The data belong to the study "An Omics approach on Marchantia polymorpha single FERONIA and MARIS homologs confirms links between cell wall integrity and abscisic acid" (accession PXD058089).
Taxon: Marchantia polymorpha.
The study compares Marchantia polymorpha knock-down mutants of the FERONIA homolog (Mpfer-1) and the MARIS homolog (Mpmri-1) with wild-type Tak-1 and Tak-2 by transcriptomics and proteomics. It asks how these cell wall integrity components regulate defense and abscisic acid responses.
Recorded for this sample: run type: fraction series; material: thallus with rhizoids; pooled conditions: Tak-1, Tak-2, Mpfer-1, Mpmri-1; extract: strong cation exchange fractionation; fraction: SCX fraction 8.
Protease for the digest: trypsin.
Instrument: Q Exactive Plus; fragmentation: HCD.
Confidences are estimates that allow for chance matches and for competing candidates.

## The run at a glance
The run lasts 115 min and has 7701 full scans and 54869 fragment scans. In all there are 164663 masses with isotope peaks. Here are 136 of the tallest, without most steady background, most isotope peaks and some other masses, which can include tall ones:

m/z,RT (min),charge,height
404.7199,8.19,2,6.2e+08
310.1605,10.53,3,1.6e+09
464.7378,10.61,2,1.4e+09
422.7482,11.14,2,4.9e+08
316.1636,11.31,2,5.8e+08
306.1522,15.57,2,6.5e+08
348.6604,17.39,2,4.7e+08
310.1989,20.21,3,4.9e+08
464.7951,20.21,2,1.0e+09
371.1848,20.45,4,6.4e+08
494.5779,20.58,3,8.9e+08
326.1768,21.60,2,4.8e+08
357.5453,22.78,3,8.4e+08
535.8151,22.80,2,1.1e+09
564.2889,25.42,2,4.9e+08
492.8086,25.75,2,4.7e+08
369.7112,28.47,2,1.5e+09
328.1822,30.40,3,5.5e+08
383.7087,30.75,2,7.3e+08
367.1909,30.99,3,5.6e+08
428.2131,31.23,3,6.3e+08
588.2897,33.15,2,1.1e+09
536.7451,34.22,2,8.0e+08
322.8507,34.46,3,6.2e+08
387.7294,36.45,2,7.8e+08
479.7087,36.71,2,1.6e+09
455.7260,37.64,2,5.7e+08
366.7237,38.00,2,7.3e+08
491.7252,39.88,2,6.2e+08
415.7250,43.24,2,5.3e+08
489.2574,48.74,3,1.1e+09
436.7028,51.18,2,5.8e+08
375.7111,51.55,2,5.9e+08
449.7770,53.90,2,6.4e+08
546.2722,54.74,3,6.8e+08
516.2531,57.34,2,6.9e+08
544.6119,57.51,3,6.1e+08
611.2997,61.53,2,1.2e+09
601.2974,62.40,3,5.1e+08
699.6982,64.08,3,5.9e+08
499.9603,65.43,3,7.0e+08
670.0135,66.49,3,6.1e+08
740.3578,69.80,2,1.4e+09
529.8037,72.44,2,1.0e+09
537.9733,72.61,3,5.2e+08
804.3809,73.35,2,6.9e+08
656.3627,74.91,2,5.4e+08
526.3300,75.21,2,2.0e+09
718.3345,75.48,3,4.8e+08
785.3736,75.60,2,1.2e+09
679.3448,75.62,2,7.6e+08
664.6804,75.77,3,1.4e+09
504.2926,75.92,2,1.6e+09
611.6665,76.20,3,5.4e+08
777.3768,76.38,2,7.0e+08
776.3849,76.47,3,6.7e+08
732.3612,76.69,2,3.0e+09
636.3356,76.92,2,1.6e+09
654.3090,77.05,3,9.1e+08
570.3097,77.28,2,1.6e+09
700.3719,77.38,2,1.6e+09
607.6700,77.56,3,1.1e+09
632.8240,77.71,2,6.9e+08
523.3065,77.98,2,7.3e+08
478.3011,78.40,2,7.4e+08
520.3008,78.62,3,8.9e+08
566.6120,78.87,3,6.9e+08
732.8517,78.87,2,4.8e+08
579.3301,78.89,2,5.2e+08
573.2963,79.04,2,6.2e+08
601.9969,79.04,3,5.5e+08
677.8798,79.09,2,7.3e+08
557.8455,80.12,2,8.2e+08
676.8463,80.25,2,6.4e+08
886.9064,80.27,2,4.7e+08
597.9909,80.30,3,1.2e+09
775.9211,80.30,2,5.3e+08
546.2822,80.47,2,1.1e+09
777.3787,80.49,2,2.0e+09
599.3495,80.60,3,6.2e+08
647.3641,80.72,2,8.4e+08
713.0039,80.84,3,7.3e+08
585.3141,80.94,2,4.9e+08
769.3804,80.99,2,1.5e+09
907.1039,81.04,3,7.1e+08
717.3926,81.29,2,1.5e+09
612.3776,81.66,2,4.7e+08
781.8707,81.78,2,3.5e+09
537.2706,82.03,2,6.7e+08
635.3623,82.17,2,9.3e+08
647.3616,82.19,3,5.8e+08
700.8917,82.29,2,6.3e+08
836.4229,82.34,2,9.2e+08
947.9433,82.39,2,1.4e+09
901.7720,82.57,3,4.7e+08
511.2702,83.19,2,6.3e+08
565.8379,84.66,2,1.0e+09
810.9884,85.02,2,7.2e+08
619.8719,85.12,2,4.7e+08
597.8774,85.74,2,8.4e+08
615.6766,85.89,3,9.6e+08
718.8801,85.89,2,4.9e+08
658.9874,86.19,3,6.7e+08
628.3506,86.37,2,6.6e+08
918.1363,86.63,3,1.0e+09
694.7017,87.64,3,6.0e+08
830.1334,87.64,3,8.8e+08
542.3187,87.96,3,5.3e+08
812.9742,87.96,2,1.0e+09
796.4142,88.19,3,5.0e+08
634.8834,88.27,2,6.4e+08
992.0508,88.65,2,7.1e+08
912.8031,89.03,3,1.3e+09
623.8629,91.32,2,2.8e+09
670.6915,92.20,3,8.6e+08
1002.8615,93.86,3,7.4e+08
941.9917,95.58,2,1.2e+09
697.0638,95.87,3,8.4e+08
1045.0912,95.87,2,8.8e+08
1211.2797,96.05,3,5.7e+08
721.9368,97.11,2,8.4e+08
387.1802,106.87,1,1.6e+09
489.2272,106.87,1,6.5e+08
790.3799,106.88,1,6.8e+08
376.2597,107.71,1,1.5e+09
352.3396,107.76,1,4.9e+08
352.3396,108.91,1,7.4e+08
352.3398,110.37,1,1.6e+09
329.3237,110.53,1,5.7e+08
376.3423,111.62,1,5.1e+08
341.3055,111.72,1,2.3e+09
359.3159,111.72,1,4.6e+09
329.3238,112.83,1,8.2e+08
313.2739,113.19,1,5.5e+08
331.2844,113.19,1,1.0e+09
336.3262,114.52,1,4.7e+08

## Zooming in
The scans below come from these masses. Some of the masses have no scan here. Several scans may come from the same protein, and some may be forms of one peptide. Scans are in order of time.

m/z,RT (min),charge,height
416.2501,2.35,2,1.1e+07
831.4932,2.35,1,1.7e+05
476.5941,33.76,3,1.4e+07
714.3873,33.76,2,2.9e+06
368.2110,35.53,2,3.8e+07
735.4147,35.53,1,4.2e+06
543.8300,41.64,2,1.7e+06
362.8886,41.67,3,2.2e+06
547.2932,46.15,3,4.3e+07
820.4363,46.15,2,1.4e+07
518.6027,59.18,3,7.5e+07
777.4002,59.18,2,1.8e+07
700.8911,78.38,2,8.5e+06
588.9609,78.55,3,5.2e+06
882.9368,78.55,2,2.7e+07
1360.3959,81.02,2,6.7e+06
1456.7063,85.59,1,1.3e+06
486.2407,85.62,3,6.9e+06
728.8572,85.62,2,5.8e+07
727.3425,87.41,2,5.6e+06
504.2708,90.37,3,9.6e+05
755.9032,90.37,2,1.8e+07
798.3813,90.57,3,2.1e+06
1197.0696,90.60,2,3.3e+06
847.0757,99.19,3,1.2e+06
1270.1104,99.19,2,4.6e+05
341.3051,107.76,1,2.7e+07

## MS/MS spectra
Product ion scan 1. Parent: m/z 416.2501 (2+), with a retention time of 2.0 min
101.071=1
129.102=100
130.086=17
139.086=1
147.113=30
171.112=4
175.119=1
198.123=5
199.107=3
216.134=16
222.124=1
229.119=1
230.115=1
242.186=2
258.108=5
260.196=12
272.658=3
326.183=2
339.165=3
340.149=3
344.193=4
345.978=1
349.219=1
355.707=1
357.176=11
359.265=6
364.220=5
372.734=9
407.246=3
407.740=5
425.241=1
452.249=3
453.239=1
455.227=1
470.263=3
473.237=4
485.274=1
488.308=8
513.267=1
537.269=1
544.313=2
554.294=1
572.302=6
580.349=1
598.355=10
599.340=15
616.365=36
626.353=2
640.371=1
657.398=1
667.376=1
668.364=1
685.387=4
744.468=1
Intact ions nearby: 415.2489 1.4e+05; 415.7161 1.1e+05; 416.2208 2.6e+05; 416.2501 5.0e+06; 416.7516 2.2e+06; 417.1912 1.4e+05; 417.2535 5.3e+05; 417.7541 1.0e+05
Sequence: SKQEVLK
Match confidence: 0.99
Lower-ranked matches: -
Peak assignments: 101.071 imm. Q, 129.102 y1-18, 130.086 y1-17, 147.113 y1, 198.123 b2-18, 199.107 b2-17, 216.134 b2, 229.119 internal-EV, 230.115 internal-QE-28, 242.186 y2-18, 258.108 internal-QE, 260.196 y2, 326.183 b3-18, 339.165 internal-QEV-18, 344.193 b3, 357.176 internal-QEV, 359.265 y3, 364.220 y6-17(2+), 372.734 y6(2+), 407.246 p-18(2+), 407.740 p-17(2+), 455.227 b4-18, 470.263 internal-QEVL, 473.237 b4, 485.274 internal-KQEV, 488.308 y4, 544.313 a5, 554.294 b5-18, 572.302 b5, 598.355 y5-18, 599.340 y5-17, 616.365 y5, 667.376 b6-18, 668.364 b6-17, 685.387 b6

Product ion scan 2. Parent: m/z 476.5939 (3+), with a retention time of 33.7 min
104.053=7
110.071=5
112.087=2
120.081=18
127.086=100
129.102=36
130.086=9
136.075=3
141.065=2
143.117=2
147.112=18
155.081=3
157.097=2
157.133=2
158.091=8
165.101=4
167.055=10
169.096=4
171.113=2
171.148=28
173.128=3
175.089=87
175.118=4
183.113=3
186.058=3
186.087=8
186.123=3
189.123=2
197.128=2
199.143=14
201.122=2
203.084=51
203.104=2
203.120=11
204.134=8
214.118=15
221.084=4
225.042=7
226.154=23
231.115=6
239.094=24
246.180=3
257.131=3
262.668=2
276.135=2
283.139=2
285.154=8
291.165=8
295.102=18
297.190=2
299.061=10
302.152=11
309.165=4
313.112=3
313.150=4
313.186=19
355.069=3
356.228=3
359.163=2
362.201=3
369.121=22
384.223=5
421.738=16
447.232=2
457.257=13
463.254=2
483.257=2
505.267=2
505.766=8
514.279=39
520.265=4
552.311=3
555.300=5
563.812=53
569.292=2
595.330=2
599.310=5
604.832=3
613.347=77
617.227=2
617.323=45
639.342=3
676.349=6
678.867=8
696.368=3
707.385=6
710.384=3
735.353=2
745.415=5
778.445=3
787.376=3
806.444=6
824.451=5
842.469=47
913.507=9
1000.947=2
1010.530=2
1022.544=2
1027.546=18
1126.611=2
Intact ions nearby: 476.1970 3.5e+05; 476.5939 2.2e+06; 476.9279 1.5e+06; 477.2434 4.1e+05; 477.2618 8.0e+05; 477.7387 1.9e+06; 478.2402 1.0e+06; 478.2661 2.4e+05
Sequence: AMVVNAPKPGTASGK
Match confidence: 0.99
Lower-ranked matches: -
Peak assignments: 104.053 imm. M, 127.086 internal-PG-28, 129.102 y1-18, 130.086 y1-17, 147.112 y1, 155.081 internal-PG, 158.091 internal-NA-28, 169.096 internal-AP, 171.148 internal-VV-28, 175.089 a2, 186.087 internal-NA, 186.123 y2-18, 199.143 internal-VV, 203.084 b2, 203.120 internal-MV-28, 204.134 y2, 214.118 internal-VN, 226.154 internal-PK, 231.115 internal-MV, 283.139 internal-NAP, 285.154 internal-VNA, 291.165 y3, 297.190 internal-APK, 302.152 b3, 309.165 y7(2+), 313.186 internal-VVN, 362.201 y4, 384.223 internal-VVNA, 421.738 y9(2+), 457.257 y10(2+), 463.254 y5, 505.766 y11-17(2+), 514.279 y11(2+), 520.265 y6, 552.311 internal-PKPGTA, 555.300 y12-17(2+), 563.812 y12(2+), 599.310 y7-18, 604.832 y13-17(2+), 613.347 y13(2+), 617.323 y7, 678.867 y14(2+), 745.415 y8, 842.469 y9, 913.507 y10, 1010.530 y11-17, 1027.546 y11, 1126.611 y12

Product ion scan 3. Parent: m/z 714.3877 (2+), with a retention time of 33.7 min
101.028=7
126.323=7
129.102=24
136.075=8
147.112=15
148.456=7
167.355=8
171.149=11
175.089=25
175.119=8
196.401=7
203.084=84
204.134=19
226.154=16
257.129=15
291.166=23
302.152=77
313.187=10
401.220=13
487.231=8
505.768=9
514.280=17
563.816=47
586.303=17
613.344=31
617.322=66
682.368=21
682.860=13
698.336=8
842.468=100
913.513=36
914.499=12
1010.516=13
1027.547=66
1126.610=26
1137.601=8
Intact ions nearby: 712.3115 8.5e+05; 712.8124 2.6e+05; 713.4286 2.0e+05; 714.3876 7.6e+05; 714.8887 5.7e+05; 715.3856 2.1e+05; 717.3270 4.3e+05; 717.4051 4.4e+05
Same neutral mass as scan 2, in a different charge state and at about the same time. Shared peaks include scan 2's y7, y9, y10, y11, y11(2+), y12, y12(2+) and y13(2+).
Sequence: AMVVNAPKPGTASGK
Match confidence: 0.99
Lower-ranked matches: -
Peak assignments: 129.102 y1-18, 147.112 y1, 175.089 a2, 203.084 b2, 204.134 y2, 226.154 internal-PK, 291.166 y3, 302.152 b3, 313.187 internal-VVN, 401.220 b4, 505.768 y11-17(2+), 514.280 y11(2+), 563.816 y12(2+), 586.303 b6, 613.344 y13(2+), 617.322 y7, 842.468 y9, 913.513 y10, 1010.516 y11-17, 1027.547 y11, 1126.610 y12, 1137.601 b12

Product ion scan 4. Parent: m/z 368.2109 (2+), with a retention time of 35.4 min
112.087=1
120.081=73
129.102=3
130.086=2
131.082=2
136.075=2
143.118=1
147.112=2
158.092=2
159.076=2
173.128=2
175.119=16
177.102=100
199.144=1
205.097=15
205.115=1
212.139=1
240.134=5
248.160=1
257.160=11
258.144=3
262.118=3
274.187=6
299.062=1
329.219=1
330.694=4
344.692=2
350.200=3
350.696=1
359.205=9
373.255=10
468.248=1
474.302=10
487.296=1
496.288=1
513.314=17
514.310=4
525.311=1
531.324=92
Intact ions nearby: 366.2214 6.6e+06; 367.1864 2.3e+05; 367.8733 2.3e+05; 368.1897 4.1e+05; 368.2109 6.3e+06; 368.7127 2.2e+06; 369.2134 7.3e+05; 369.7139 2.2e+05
Sequence: GFGTVVR
Match confidence: 0.98
Lower-ranked matches: -
Peak assignments: 112.087 imm. R-17, 120.081 imm. F, 131.082 internal-GT-28, 158.092 y1-17, 159.076 internal-GT, 175.119 y1, 177.102 a2, 199.144 internal-VV, 205.097 b2, 240.134 internal-GTV-18, 257.160 y2-17, 258.144 internal-GTV, 262.118 b3, 274.187 y2, 330.694 y6-18(2+), 359.205 p-18(2+), 373.255 y3, 474.302 y4, 513.314 y5-18, 531.324 y5

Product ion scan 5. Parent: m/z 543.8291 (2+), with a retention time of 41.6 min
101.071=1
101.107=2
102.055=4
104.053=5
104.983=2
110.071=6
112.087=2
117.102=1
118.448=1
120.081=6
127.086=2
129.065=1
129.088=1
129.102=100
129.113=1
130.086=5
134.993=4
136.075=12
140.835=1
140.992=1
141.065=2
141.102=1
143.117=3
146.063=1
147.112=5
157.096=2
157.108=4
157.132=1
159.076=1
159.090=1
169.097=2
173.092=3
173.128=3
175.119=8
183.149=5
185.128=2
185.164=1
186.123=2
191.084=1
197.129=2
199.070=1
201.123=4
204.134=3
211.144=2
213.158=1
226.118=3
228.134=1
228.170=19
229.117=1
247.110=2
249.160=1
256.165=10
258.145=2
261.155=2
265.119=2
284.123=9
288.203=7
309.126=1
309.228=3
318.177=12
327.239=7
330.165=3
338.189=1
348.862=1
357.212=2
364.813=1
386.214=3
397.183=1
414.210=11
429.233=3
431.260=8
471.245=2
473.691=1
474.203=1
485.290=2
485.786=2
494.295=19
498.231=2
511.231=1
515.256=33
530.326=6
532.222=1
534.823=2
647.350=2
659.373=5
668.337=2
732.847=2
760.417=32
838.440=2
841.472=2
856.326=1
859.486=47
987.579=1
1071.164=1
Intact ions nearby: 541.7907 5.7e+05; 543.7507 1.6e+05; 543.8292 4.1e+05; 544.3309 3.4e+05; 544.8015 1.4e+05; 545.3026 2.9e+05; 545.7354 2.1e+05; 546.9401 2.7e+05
Sequence: VKVTEVLGGGK
Match confidence: 0.99
Lower-ranked matches: -
Peak assignments: 101.107 imm. K, 102.055 imm. E, 129.102 y1-18, 130.086 y1-17, 147.112 y1, 186.123 y2-18, 204.134 y2, 211.144 b2-17, 228.134 internal-LGG, 228.170 b2, 261.155 y3, 309.228 b3-18, 318.177 y4, 327.239 b3, 330.165 internal-VTE, 429.233 internal-VTEV, 431.260 y5, 485.290 y10-18(2+), 485.786 y10-17(2+), 494.295 y10(2+), 530.326 y6, 534.823 p-18(2+), 659.373 y7, 760.417 y8, 841.472 y9-18, 859.486 y9, 987.579 y10

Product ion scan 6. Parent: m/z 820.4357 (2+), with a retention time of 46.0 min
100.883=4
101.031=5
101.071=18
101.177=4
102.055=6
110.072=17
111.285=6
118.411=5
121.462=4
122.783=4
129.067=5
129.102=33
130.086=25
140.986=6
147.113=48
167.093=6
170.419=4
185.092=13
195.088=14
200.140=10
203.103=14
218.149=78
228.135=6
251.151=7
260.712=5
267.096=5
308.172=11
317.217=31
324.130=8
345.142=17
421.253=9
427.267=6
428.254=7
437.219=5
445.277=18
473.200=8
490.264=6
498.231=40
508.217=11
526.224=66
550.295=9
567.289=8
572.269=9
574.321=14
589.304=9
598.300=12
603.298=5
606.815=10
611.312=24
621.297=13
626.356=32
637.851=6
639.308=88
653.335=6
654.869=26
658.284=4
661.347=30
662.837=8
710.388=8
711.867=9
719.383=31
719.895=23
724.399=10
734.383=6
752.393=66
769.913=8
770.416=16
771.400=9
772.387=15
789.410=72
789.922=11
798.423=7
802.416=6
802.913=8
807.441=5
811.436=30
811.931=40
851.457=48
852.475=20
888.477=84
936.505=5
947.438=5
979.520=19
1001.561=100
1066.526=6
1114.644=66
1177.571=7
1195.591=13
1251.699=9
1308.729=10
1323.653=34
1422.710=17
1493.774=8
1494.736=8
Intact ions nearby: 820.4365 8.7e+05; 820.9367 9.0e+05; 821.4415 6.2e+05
Sequence: TTEGHLLVQSEQVAK
Match confidence: 0.99
Lower-ranked matches: -
Peak assignments: 101.071 imm. Q, 102.055 imm. E, 110.072 imm. H, 129.102 y1-18, 130.086 y1-17, 147.113 y1, 167.093 internal-GH-28, 185.092 b2-18, 195.088 internal-GH, 200.140 y2-18, 203.103 b2, 218.149 y2, 228.135 internal-VQ, 251.151 internal-HL, 308.172 internal-GHL, 317.217 y3, 324.130 internal-EGH, 345.142 internal-QSE, 421.253 internal-GHLL, 427.267 y4-18, 428.254 y4-17, 445.277 y4, 473.200 internal-QSEQ, 490.264 b9(2+), 498.231 a5, 508.217 b5-18, 526.224 b5, 574.321 y5, 598.300 b11(2+), 611.312 a6, 621.297 b6-18, 626.356 y11(2+), 639.308 b6, 654.869 y12(2+), 661.347 y6, 710.388 y13-18(2+), 711.867 b13(2+), 719.383 y13(2+), 724.399 a7, 734.383 b7-18, 752.393 b7, 769.913 y14(2+), 771.400 y7-18, 772.387 y7-17, 789.410 y7, 811.436 p-18(2+), 811.931 p-17(2+), 851.457 b8, 888.477 y8, 979.520 b9, 1001.561 y9, 1114.644 y10, 1177.571 b11-18, 1195.591 b11, 1251.699 y11, 1308.729 y12, 1323.653 b12, 1422.710 b13, 1493.774 b14

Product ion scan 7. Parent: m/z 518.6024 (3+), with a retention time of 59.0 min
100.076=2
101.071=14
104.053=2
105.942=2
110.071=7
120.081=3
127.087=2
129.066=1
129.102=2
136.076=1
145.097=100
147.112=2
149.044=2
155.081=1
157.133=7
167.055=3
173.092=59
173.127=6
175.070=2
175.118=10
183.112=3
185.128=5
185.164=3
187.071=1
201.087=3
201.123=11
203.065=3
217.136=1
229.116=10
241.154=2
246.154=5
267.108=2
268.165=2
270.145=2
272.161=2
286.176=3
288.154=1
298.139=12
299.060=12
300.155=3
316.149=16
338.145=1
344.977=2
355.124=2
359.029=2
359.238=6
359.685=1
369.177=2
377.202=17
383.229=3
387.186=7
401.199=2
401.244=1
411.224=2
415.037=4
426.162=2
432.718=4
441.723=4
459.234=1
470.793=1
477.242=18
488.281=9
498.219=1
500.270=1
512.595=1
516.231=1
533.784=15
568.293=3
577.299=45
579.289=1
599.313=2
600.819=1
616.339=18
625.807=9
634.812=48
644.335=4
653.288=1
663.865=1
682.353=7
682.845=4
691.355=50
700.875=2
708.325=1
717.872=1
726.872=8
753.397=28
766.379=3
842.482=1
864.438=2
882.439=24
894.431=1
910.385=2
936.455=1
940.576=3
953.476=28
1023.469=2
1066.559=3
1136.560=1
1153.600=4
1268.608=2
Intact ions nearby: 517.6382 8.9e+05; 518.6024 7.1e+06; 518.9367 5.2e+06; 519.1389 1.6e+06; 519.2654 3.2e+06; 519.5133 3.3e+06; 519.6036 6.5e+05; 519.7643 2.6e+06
Sequence: TALDSLAEHQEIAR
Match confidence: 0.99
Lower-ranked matches: -
Peak assignments: 101.071 imm. Q, 110.071 imm. H, 145.097 a2, 155.081 b2-18, 157.133 internal-AL-28, 173.092 b2, 173.127 internal-SL-28, 175.070 internal-DS-28, 175.118 y1, 183.112 internal-SL-18, 185.128 internal-AL, 201.087 internal-AE, 201.123 internal-SL, 203.065 internal-DS, 229.116 internal-LD, 246.154 y2, 267.108 internal-EH, 268.165 b3-18, 272.161 internal-SLA, 286.176 b3, 298.139 internal-LDS-18, 300.155 internal-ALD, 316.149 internal-LDS, 338.145 internal-AEH, 359.238 y3, 377.202 y6(2+), 387.186 internal-ALDS, 401.199 b4, 432.718 y7-18(2+), 441.723 y7(2+), 477.242 y8(2+), 488.281 y4, 512.595 p-18(3+), 533.784 y9(2+), 568.293 y10-18(2+), 577.299 y10(2+), 599.313 y5-17, 616.339 y5, 625.807 y11-18(2+), 634.812 y11(2+), 682.353 y12-18(2+), 682.845 y12-17(2+), 691.355 y12(2+), 717.872 y13-18(2+), 726.872 y13(2+), 753.397 y6, 882.439 y7, 936.455 y8-17, 953.476 y8, 1066.559 y9, 1136.560 y10-17, 1153.600 y10, 1268.608 y11

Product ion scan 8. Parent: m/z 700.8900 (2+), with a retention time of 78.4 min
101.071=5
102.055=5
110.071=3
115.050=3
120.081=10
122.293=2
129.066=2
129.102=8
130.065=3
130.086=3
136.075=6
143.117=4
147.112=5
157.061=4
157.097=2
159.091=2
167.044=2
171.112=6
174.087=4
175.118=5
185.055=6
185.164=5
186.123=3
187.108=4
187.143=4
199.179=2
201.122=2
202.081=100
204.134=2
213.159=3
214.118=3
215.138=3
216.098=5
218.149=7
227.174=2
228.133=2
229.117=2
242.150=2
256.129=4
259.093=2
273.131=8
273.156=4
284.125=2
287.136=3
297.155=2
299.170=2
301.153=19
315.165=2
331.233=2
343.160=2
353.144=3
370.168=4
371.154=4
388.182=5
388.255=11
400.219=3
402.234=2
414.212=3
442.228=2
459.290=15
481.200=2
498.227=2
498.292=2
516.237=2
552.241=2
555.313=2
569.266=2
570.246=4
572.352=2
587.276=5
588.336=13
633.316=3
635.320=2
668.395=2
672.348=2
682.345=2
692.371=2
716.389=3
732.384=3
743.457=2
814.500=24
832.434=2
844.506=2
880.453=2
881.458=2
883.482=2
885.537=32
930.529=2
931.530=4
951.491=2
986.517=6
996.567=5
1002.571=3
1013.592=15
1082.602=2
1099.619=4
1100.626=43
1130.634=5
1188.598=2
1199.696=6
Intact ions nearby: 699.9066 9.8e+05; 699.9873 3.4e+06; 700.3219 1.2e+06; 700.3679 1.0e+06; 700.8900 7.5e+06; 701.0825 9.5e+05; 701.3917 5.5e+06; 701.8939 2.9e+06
Sequence: SNVSQALLEAGLAK
Match confidence: 0.99
Lower-ranked matches: -
Peak assignments: 101.071 imm. Q, 102.055 imm. E, 129.066 internal-AG, 129.102 y1-18, 130.086 y1-17, 143.117 internal-GL-28, 147.112 y1, 171.112 internal-GL, 174.087 a2, 185.055 b2-17, 186.123 internal-NV-28, 187.108 internal-VS, 199.179 internal-LL-28, 201.122 y2-17, 202.081 b2, 214.118 internal-NV, 216.098 internal-SQ, 218.149 y2, 227.174 internal-LL, 242.150 internal-AGL, 273.156 a3, 284.125 b3-17, 287.136 internal-SQA, 297.155 internal-VSQ-18, 301.153 b3, 315.165 internal-VSQ, 331.233 y3, 370.168 b4-18, 371.154 b4-17, 388.182 b4, 388.255 y4, 400.219 internal-SQAL, 459.290 y5, 498.227 b5-18, 498.292 y10-18(2+), 516.237 b5, 569.266 b6-18, 570.246 b6-17, 587.276 b6, 588.336 y6, 682.345 b7-18, 692.371 p-17(2+), 814.500 y8, 885.537 y9, 996.567 y10-17, 1013.592 y10, 1100.626 y11, 1199.696 y12

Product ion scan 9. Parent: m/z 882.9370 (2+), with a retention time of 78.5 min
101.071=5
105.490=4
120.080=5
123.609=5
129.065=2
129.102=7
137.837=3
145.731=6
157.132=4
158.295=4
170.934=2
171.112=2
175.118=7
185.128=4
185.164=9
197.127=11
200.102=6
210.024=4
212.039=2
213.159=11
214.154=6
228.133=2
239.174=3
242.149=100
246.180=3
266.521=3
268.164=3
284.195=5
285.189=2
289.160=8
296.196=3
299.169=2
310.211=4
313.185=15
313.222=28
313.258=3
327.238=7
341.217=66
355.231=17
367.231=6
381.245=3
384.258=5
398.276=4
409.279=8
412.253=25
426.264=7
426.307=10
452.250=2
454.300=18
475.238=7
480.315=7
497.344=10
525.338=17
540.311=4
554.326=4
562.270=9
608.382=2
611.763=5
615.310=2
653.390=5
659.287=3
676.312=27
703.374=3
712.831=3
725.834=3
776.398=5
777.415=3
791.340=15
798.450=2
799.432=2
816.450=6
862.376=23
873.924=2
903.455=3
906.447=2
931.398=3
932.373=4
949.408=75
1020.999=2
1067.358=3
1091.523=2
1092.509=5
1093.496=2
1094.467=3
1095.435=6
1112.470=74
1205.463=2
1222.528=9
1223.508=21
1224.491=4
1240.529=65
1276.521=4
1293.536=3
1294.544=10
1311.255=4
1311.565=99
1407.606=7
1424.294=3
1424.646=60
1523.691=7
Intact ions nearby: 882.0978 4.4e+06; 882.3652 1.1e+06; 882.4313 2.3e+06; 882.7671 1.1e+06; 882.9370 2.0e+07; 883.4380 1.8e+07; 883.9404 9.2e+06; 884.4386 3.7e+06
Sequence: GALVLAQYSADNSWNR
Match confidence: 0.99
Lower-ranked matches: -
Peak assignments: 101.071 a2, 129.065 b2, 157.132 internal-AL-28, 175.118 y1, 185.128 internal-AL, 185.164 internal-LV-28, 200.102 internal-AQ, 213.159 internal-LV, 214.154 a3, 242.149 b3, 284.195 internal-ALV, 289.160 y2, 313.185 internal-LAQ, 313.222 a4, 341.217 b4, 412.253 internal-VLAQ, 426.307 a5, 454.300 b5, 475.238 y3, 497.344 a6, 525.338 b6, 562.270 y4, 611.763 y10-18(2+), 653.390 b7, 659.287 y5-17, 676.312 y5, 712.831 y12(2+), 791.340 y6, 798.450 b8-18, 799.432 b8-17, 816.450 b8, 862.376 y7, 873.924 p-18(2+), 931.398 y8-18, 932.373 y8-17, 949.408 y8, 1094.467 y9-18, 1095.435 y9-17, 1112.470 y9, 1222.528 y10-18, 1223.508 y10-17, 1240.529 y10, 1294.544 y11-17, 1311.565 y11, 1424.646 y12

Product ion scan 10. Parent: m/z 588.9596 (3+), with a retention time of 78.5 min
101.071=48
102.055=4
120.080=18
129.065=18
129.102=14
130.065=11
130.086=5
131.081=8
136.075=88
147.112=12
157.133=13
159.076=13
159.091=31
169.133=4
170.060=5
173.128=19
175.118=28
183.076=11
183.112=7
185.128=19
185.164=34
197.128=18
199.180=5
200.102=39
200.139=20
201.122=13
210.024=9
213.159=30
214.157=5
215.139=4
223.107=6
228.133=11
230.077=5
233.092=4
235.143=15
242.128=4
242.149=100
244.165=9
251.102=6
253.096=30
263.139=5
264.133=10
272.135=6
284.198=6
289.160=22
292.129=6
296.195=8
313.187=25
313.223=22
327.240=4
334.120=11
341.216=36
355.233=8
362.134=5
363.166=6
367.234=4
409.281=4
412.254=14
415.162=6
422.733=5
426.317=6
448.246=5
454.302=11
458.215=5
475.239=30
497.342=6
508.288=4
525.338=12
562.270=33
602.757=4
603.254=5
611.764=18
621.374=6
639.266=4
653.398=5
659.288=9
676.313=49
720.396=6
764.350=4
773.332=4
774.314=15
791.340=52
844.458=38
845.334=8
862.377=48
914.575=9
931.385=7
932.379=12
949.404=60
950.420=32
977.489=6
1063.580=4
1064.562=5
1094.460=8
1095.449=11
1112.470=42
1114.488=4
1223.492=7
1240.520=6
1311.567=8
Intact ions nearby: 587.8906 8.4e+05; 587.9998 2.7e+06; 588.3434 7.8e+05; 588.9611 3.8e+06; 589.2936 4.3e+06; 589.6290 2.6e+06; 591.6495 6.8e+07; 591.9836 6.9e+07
Same neutral mass as scan 9, in a different charge state and at about the same time. Recurring here: scan 9's y4, y5, y6, y7, y8, y9, y10 and y11.
Sequence: GALVLAQYSADNSWNR
Match confidence: 0.99
Lower-ranked matches: -
Peak assignments: 101.071 a2, 129.065 b2, 131.081 internal-SA-28, 136.075 imm. Y, 157.133 internal-AL-28, 159.076 internal-SA, 159.091 imm. W, 175.118 y1, 185.128 internal-AL, 185.164 internal-LV-28, 200.102 internal-AQ, 213.159 internal-LV, 214.157 a3, 223.107 internal-YS-28, 230.077 internal-DN, 233.092 internal-YS-18, 242.149 b3, 251.102 internal-YS, 264.133 internal-QY-28, 272.135 y2-17, 284.198 internal-ALV, 289.160 y2, 292.129 internal-QY, 313.187 internal-LAQ, 313.223 a4, 341.216 b4, 363.166 internal-AQY, 412.254 internal-VLAQ, 454.302 b5, 458.215 y3-17, 475.239 y3, 497.342 a6, 525.338 b6, 562.270 y4, 611.764 y10-18(2+), 653.398 b7, 659.288 y5-17, 676.313 y5, 773.332 y6-18, 774.314 y6-17, 791.340 y6, 862.377 y7, 932.379 y8-17, 949.404 y8, 1094.460 y9-18, 1095.449 y9-17, 1112.470 y9, 1223.492 y10-17, 1240.520 y10, 1311.567 y11

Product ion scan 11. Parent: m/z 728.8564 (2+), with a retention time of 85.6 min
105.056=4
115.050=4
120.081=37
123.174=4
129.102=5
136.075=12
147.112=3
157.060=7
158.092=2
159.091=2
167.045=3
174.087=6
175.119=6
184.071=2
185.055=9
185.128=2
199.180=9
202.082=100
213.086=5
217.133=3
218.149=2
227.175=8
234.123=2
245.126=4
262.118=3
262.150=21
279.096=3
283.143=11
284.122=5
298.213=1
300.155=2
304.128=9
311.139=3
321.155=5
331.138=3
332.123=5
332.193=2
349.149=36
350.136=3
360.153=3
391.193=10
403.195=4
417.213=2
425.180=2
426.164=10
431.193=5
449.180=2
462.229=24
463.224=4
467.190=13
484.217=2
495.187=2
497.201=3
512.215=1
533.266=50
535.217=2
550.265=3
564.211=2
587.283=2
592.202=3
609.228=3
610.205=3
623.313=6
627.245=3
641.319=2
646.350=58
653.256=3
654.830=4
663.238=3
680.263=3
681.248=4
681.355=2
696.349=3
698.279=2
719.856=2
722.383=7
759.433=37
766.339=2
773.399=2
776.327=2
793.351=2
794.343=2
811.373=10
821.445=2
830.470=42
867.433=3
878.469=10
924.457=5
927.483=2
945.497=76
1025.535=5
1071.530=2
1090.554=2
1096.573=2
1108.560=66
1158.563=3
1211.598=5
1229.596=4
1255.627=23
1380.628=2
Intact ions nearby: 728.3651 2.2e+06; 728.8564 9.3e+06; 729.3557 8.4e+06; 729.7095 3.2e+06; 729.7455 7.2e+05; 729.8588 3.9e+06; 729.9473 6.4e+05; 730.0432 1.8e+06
Sequence: SNFYDALLAAESR
Match confidence: 0.99
Lower-ranked matches: -
Peak assignments: 120.081 imm. F, 136.075 imm. Y, 158.092 y1-17, 174.087 a2, 175.119 y1, 184.071 b2-18, 185.055 b2-17, 185.128 internal-AL, 199.180 internal-LL-28, 202.082 b2, 227.175 internal-LL, 234.123 internal-NF-28, 245.126 y2-17, 262.118 internal-NF, 262.150 y2, 279.096 internal-YD, 283.143 internal-FY-28, 298.213 internal-ALL, 300.155 internal-DAL, 311.139 internal-FY, 321.155 a3, 331.138 b3-18, 332.123 b3-17, 349.149 b3, 350.136 internal-YDA, 391.193 y3, 425.180 internal-NFY, 426.164 internal-FYD, 462.229 y4, 484.217 a4, 495.187 b4-17, 497.201 internal-FYDA, 512.215 b4, 533.266 y5, 609.228 b5-18, 627.245 b5, 646.350 y6, 680.263 b6-18, 681.248 b6-17, 698.279 b6, 719.856 p-18(2+), 759.433 y7, 793.351 b7-18, 830.470 y8, 927.483 y9-18, 945.497 y9, 1090.554 y10-18, 1108.560 y10, 1255.627 y11

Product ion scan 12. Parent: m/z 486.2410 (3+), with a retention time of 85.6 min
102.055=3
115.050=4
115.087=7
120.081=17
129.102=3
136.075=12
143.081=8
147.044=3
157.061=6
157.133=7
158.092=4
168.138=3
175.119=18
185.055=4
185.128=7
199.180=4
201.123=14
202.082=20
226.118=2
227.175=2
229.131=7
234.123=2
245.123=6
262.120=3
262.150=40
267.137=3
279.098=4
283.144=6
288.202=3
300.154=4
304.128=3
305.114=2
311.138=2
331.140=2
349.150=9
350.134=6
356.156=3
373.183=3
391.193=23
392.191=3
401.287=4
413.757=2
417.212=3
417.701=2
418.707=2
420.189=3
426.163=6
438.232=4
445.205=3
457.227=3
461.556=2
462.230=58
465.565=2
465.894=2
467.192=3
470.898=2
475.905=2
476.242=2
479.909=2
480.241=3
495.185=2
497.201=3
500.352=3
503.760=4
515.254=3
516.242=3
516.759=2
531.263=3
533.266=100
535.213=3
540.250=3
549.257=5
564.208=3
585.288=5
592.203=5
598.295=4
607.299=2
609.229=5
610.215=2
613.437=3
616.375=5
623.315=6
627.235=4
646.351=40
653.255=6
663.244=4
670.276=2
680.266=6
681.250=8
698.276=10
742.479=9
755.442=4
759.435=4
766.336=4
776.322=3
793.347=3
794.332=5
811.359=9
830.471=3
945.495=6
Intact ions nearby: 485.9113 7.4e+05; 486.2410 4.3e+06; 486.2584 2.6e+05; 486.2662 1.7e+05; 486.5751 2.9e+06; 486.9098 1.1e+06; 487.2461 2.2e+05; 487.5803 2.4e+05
The same neutral mass as scan 11, in a different charge state and at about the same time. The peaks in common include that scan's y2, y3, y4, y5, y6, y7, y8 and y9.
Sequence: SNFYDALLAAESR
Match confidence: 0.99
Lower-ranked matches: -
Peak assignments: 102.055 imm. E, 115.087 internal-AA-28, 120.081 imm. F, 136.075 imm. Y, 143.081 internal-AA, 157.133 internal-AL-28, 158.092 y1-17, 175.119 y1, 185.055 b2-17, 185.128 internal-AL, 199.180 internal-LL-28, 202.082 b2, 227.175 internal-LL, 234.123 internal-NF-28, 245.123 y2-17, 262.120 internal-NF, 262.150 y2, 267.137 y5(2+), 279.098 internal-YD, 283.144 internal-FY-28, 300.154 internal-DAL, 311.138 internal-FY, 331.140 b3-18, 349.150 b3, 350.134 internal-YDA, 373.183 y3-18, 391.193 y3, 426.163 internal-FYD, 445.205 y4-17, 457.227 y12(3+), 462.230 y4, 480.241 p-18(3+), 495.185 b4-17, 497.201 internal-FYDA, 515.254 y5-18, 516.242 y5-17, 533.266 y5, 609.229 b5-18, 610.215 b5-17, 627.235 b5, 646.351 y6, 680.266 b6-18, 681.250 b6-17, 698.276 b6, 759.435 y7, 793.347 b7-18, 794.332 b7-17, 811.359 b7, 830.471 y8, 945.495 y9

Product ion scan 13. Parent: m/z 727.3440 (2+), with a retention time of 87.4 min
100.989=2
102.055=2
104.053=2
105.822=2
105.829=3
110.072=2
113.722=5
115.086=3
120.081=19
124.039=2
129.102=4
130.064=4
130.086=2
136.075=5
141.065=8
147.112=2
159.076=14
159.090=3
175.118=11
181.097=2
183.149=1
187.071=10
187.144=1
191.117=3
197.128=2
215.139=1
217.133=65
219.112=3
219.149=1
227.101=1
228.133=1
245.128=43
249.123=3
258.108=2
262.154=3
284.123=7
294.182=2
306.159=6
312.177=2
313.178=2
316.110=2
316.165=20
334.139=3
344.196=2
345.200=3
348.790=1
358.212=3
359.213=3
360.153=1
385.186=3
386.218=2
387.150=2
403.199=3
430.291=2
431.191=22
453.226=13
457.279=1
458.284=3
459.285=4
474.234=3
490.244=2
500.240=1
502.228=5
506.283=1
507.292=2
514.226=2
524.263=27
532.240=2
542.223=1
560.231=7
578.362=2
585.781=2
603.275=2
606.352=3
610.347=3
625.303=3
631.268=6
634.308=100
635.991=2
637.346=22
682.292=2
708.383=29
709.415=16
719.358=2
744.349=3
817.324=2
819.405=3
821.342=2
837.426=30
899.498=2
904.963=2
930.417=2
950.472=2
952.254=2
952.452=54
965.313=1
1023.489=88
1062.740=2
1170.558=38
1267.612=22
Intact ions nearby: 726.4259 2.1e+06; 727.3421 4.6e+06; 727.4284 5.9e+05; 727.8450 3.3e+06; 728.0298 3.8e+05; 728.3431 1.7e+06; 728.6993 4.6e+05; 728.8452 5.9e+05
Sequence: GEPFADEAIAFMR
Match confidence: 0.99
Lower-ranked matches: -
Peak assignments: 102.055 imm. E, 104.053 imm. M, 120.081 imm. F, 159.076 a2, 175.118 y1, 187.071 b2, 191.117 internal-FA-28, 217.133 internal-PF-28, 219.112 internal-FA, 227.101 internal-EP, 245.128 internal-PF, 284.123 b3, 306.159 y2, 316.110 internal-ADE, 316.165 internal-PFA, 334.139 internal-FAD, 387.150 internal-ADEA, 403.199 a4, 431.191 b4, 453.226 y3, 474.234 a5, 502.228 b5, 524.263 y4, 560.231 internal-PFADE, 585.781 y10(2+), 625.303 y11-18(2+), 631.268 internal-PFADEA, 634.308 y11(2+), 637.346 y5, 708.383 y6, 837.426 y7, 930.417 b9, 952.452 y8, 1023.489 y9, 1170.558 y10, 1267.612 y11

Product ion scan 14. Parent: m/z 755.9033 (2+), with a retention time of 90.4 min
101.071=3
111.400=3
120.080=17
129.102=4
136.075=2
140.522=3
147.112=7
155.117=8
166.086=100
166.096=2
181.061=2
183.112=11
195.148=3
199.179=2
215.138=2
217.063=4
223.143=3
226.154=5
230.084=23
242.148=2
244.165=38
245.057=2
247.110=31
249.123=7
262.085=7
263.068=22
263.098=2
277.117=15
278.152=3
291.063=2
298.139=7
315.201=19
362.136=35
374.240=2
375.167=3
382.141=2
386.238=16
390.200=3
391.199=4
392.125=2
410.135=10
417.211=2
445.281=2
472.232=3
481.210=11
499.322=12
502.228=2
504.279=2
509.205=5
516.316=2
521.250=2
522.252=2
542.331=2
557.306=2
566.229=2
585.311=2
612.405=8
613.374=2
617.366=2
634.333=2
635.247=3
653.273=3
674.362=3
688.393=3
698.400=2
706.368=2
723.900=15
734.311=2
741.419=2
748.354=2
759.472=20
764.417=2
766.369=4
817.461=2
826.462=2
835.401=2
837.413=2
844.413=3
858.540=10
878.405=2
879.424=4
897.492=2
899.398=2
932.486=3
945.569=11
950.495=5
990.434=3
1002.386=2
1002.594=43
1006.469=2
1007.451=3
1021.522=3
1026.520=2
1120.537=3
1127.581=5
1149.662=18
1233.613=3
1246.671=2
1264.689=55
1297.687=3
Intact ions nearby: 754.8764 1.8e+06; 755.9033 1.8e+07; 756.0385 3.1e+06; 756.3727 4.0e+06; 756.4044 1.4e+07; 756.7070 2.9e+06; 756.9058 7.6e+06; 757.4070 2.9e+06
Sequence: VM(ox)DFGSVFLLAAPK
Match confidence: 0.99
Lower-ranked matches: -
Peak assignments: 120.080 imm. F, 129.102 y1-18, 147.112 y1, 183.112 b2-64, 226.154 y2-18, 244.165 y2, 247.110 b2, 263.068 internal-M(ox)D, 298.139 b3-64, 315.201 y3, 362.136 b3, 374.240 internal-FLL, 386.238 y4, 410.135 internal-M(ox)DF, 445.281 internal-FLLA, 481.210 a4, 499.322 y5, 502.228 b5-64, 509.205 b4, 566.229 b5, 612.405 y6, 635.247 b6-18, 674.362 y13-64(2+), 706.368 y13(2+), 723.900 p-64(2+), 734.311 b7-18, 759.472 y7, 835.401 b8-64, 858.540 y8, 899.398 b8, 945.569 y9, 1002.594 y10, 1149.662 y11, 1246.671 y12-18, 1264.689 y12
Probably co-isolated: M(ox)NLGFFDQGLTEAQLLGHMK, charge 3, m/z 756.04; its peaks: 262.085 b2, 278.152 y2, 375.167 b3, 472.232 y4, 585.311 y5, 698.400 y6, 826.462 y7, 897.492 y8, 1127.581 y10, 1297.687 y12

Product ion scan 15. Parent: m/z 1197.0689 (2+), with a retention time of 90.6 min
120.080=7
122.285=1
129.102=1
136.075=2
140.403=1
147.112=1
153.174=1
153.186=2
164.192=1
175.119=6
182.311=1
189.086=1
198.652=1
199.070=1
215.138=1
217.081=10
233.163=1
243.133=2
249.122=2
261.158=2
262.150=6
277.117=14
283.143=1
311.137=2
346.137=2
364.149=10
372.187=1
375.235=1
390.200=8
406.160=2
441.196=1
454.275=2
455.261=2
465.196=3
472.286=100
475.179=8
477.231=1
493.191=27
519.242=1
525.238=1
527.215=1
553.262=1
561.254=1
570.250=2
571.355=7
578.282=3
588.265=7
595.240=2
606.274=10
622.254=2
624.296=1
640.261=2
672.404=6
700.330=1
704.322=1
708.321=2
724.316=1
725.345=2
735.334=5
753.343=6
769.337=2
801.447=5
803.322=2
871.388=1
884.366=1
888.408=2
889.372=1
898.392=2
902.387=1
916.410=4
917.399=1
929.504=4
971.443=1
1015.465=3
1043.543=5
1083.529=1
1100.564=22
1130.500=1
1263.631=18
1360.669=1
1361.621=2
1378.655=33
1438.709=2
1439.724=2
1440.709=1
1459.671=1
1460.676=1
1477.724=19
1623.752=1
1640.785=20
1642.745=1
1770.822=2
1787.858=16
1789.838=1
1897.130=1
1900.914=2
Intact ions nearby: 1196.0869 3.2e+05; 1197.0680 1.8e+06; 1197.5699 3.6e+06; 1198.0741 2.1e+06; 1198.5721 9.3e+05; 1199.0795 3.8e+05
Sequence: SEFEIFYVDYGNQETVPLSR
Match confidence: 0.99
Lower-ranked matches: -
Peak assignments: 120.080 imm. F, 136.075 imm. Y, 175.119 y1, 189.086 a2, 199.070 b2-18, 215.138 internal-EI-28, 217.081 b2, 233.163 internal-IF-28, 243.133 internal-EI, 249.122 internal-EF-28, 261.158 internal-IF, 262.150 y2, 277.117 internal-EF, 283.143 internal-FY-28, 311.137 internal-FY, 346.137 b3-18, 364.149 b3, 375.235 y3, 390.200 internal-FEI, 406.160 internal-EFE, 454.275 y4-18, 455.261 y4-17, 465.196 a4, 472.286 y4, 475.179 b4-18, 493.191 b4, 519.242 internal-EFEI, 553.262 internal-EIFY, 571.355 y5, 578.282 a5, 588.265 b5-18, 606.274 b5, 672.404 y6, 725.345 a6, 735.334 b6-18, 753.343 b6, 801.447 y7, 888.408 a7, 898.392 b7-18, 916.410 b7, 929.504 y8, 1015.465 b8, 1043.543 y9, 1083.529 y10-17, 1100.564 y10, 1130.500 b9, 1263.631 y11, 1361.621 y12-17, 1378.655 y12, 1477.724 y13, 1623.752 y14-17, 1640.785 y14, 1770.822 y15-17, 1787.858 y15

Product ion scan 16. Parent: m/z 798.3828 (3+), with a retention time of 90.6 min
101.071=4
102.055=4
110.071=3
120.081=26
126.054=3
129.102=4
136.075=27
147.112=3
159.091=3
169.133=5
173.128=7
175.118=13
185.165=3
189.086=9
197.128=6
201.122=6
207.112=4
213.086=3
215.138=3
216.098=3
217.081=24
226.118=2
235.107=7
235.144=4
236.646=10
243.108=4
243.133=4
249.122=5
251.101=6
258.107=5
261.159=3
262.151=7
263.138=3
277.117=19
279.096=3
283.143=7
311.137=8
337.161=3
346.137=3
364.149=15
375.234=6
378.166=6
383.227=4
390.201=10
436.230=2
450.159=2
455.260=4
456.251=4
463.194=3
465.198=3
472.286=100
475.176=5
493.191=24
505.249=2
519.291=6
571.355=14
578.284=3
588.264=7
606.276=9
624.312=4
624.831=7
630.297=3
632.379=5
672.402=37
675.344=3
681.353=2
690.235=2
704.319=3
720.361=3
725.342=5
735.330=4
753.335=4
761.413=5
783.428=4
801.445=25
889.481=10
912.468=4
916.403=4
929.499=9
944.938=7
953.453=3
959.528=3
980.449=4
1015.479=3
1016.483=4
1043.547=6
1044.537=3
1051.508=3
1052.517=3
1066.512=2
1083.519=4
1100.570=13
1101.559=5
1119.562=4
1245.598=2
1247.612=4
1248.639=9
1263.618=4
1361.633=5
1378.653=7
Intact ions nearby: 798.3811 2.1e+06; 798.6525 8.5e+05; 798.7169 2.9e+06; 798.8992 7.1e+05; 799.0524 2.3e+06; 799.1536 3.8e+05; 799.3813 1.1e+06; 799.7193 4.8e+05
Same neutral mass as scan 15, at another charge and at about the same time. Shared peaks include that scan's y5, y6, y7, y8, y9, y10, y11 and y12.
Sequence: SEFEIFYVDYGNQETVPLSR
Match confidence: 0.99
Lower-ranked matches: -
Peak assignments: 101.071 imm. Q, 102.055 imm. E, 120.081 imm. F, 136.075 imm. Y, 169.133 internal-VP-28, 173.128 internal-TV-28, 175.118 y1, 189.086 a2, 197.128 internal-VP, 201.122 internal-TV, 215.138 internal-EI-28, 217.081 b2, 235.144 internal-YV-28, 236.646 y4(2+), 243.108 internal-NQ, 243.133 internal-EI, 249.122 internal-EF-28, 251.101 internal-DY-28, 258.107 internal-QE, 261.159 internal-IF, 262.151 y2, 263.138 internal-YV, 277.117 internal-EF, 279.096 internal-DY, 283.143 internal-FY-28, 311.137 internal-FY, 346.137 b3-18, 364.149 b3, 375.234 y3, 378.166 internal-YVD, 390.201 internal-FEI, 450.159 internal-DYGN, 455.260 y4-17, 456.251 y8-18(2+), 463.194 internal-YGNQ, 465.198 a4, 472.286 y4, 475.176 b4-18, 493.191 b4, 571.355 y5, 578.284 a5, 588.264 b5-18, 606.276 b5, 672.402 y6, 735.330 b6-18, 753.335 b6, 783.428 y7-18, 801.445 y7, 912.468 y8-17, 916.403 b7, 929.499 y8, 1015.479 b8, 1016.483 b8 iso1, 1043.547 y9, 1100.570 y10, 1263.618 y11, 1361.633 y12-17, 1378.653 y12

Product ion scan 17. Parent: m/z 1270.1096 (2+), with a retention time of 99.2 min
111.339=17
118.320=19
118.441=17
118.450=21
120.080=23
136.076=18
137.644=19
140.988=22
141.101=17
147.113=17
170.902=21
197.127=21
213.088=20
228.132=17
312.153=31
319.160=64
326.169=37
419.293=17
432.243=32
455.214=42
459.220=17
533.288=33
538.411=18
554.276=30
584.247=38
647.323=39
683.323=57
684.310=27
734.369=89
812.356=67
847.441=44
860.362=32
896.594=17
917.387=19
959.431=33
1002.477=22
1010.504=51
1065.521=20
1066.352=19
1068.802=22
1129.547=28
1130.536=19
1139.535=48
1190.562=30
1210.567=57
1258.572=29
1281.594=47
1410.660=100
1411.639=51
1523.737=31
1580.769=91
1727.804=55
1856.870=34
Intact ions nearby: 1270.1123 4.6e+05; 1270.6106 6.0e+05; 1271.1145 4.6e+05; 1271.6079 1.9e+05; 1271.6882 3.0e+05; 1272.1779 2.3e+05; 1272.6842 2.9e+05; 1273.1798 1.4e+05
Sequence: VPDLEEEFGIEAAEYLSNTIGDK
Match confidence: 0.99
Lower-ranked matches: -
Peak assignments: 120.080 imm. F, 136.076 imm. Y, 147.113 y1, 197.127 b2, 312.153 b3, 319.160 y3, 326.169 internal-PDL, 432.243 y4, 533.288 y5, 554.276 b5, 584.247 internal-PDLEE, 647.323 y6, 683.323 b6, 734.369 y7, 812.356 b7, 847.441 y8, 959.431 b8, 1010.504 y9, 1129.547 b10, 1139.535 y10, 1210.567 y11, 1258.572 b11, 1410.660 y13, 1523.737 y14, 1580.769 y15, 1727.804 y16, 1856.870 y17

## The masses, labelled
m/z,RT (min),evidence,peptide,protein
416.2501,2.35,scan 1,SKQEVLK,Ribonuclease (A0A176W327)
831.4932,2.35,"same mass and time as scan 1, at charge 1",SKQEVLK,Ribonuclease (A0A176W327)
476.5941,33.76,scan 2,AMVVNAPKPGTASGK,Ribonuclease (A0A176W327)
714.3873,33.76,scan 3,AMVVNAPKPGTASGK,Ribonuclease (A0A176W327)
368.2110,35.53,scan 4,GFGTVVR,Ribonuclease (A0A176W327)
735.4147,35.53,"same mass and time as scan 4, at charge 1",GFGTVVR,Ribonuclease (A0A176W327)
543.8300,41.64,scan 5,VKVTEVLGGGK,Ribonuclease (A0A176W327)
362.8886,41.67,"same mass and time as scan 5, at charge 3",VKVTEVLGGGK,Ribonuclease (A0A176W327)
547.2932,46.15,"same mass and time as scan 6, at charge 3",TTEGHLLVQSEQVAK,Ribonuclease (A0A176W327)
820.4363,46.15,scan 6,TTEGHLLVQSEQVAK,Ribonuclease (A0A176W327)
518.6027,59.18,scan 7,TALDSLAEHQEIAR,Ribonuclease (A0A176W327)
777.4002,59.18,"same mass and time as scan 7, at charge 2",TALDSLAEHQEIAR,Ribonuclease (A0A176W327)
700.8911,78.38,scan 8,SNVSQALLEAGLAK,Ribonuclease (A0A176W327)
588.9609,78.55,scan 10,GALVLAQYSADNSWNR,Ribonuclease (A0A176W327)
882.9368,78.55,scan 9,GALVLAQYSADNSWNR,Ribonuclease (A0A176W327)
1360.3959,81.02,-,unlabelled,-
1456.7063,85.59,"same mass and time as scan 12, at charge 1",SNFYDALLAAESR,Ribonuclease (A0A176W327)
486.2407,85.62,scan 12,SNFYDALLAAESR,Ribonuclease (A0A176W327)
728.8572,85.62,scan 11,SNFYDALLAAESR,Ribonuclease (A0A176W327)
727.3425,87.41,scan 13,GEPFADEAIAFMR,Ribonuclease (A0A176W327)
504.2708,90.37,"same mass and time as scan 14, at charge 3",VM(ox)DFGSVFLLAAPK,Ribonuclease (A0A176W327)
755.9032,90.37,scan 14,VM(ox)DFGSVFLLAAPK,Ribonuclease (A0A176W327)
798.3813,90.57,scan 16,SEFEIFYVDYGNQETVPLSR,Ribonuclease (A0A176W327)
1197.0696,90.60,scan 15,SEFEIFYVDYGNQETVPLSR,Ribonuclease (A0A176W327)
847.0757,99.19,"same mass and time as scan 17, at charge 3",VPDLEEEFGIEAAEYLSNTIGDK,Ribonuclease (A0A176W327)
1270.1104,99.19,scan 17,VPDLEEEFGIEAAEYLSNTIGDK,Ribonuclease (A0A176W327)
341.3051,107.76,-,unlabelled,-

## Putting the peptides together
- Scans 1, 2, 3, 4, 5, 6, 7, 8, 9, 10, 11, 12, 13, 14, 15, 16 and 17: 13 peptides of Ribonuclease (AXG93_1027s1120, A0A176W327). These scans cover residues 483-496, 525-531, 539-551, 632-644, 674-687, 697-711, 738-755, 790-840, 865-887 and 950-963 of its 994 residues.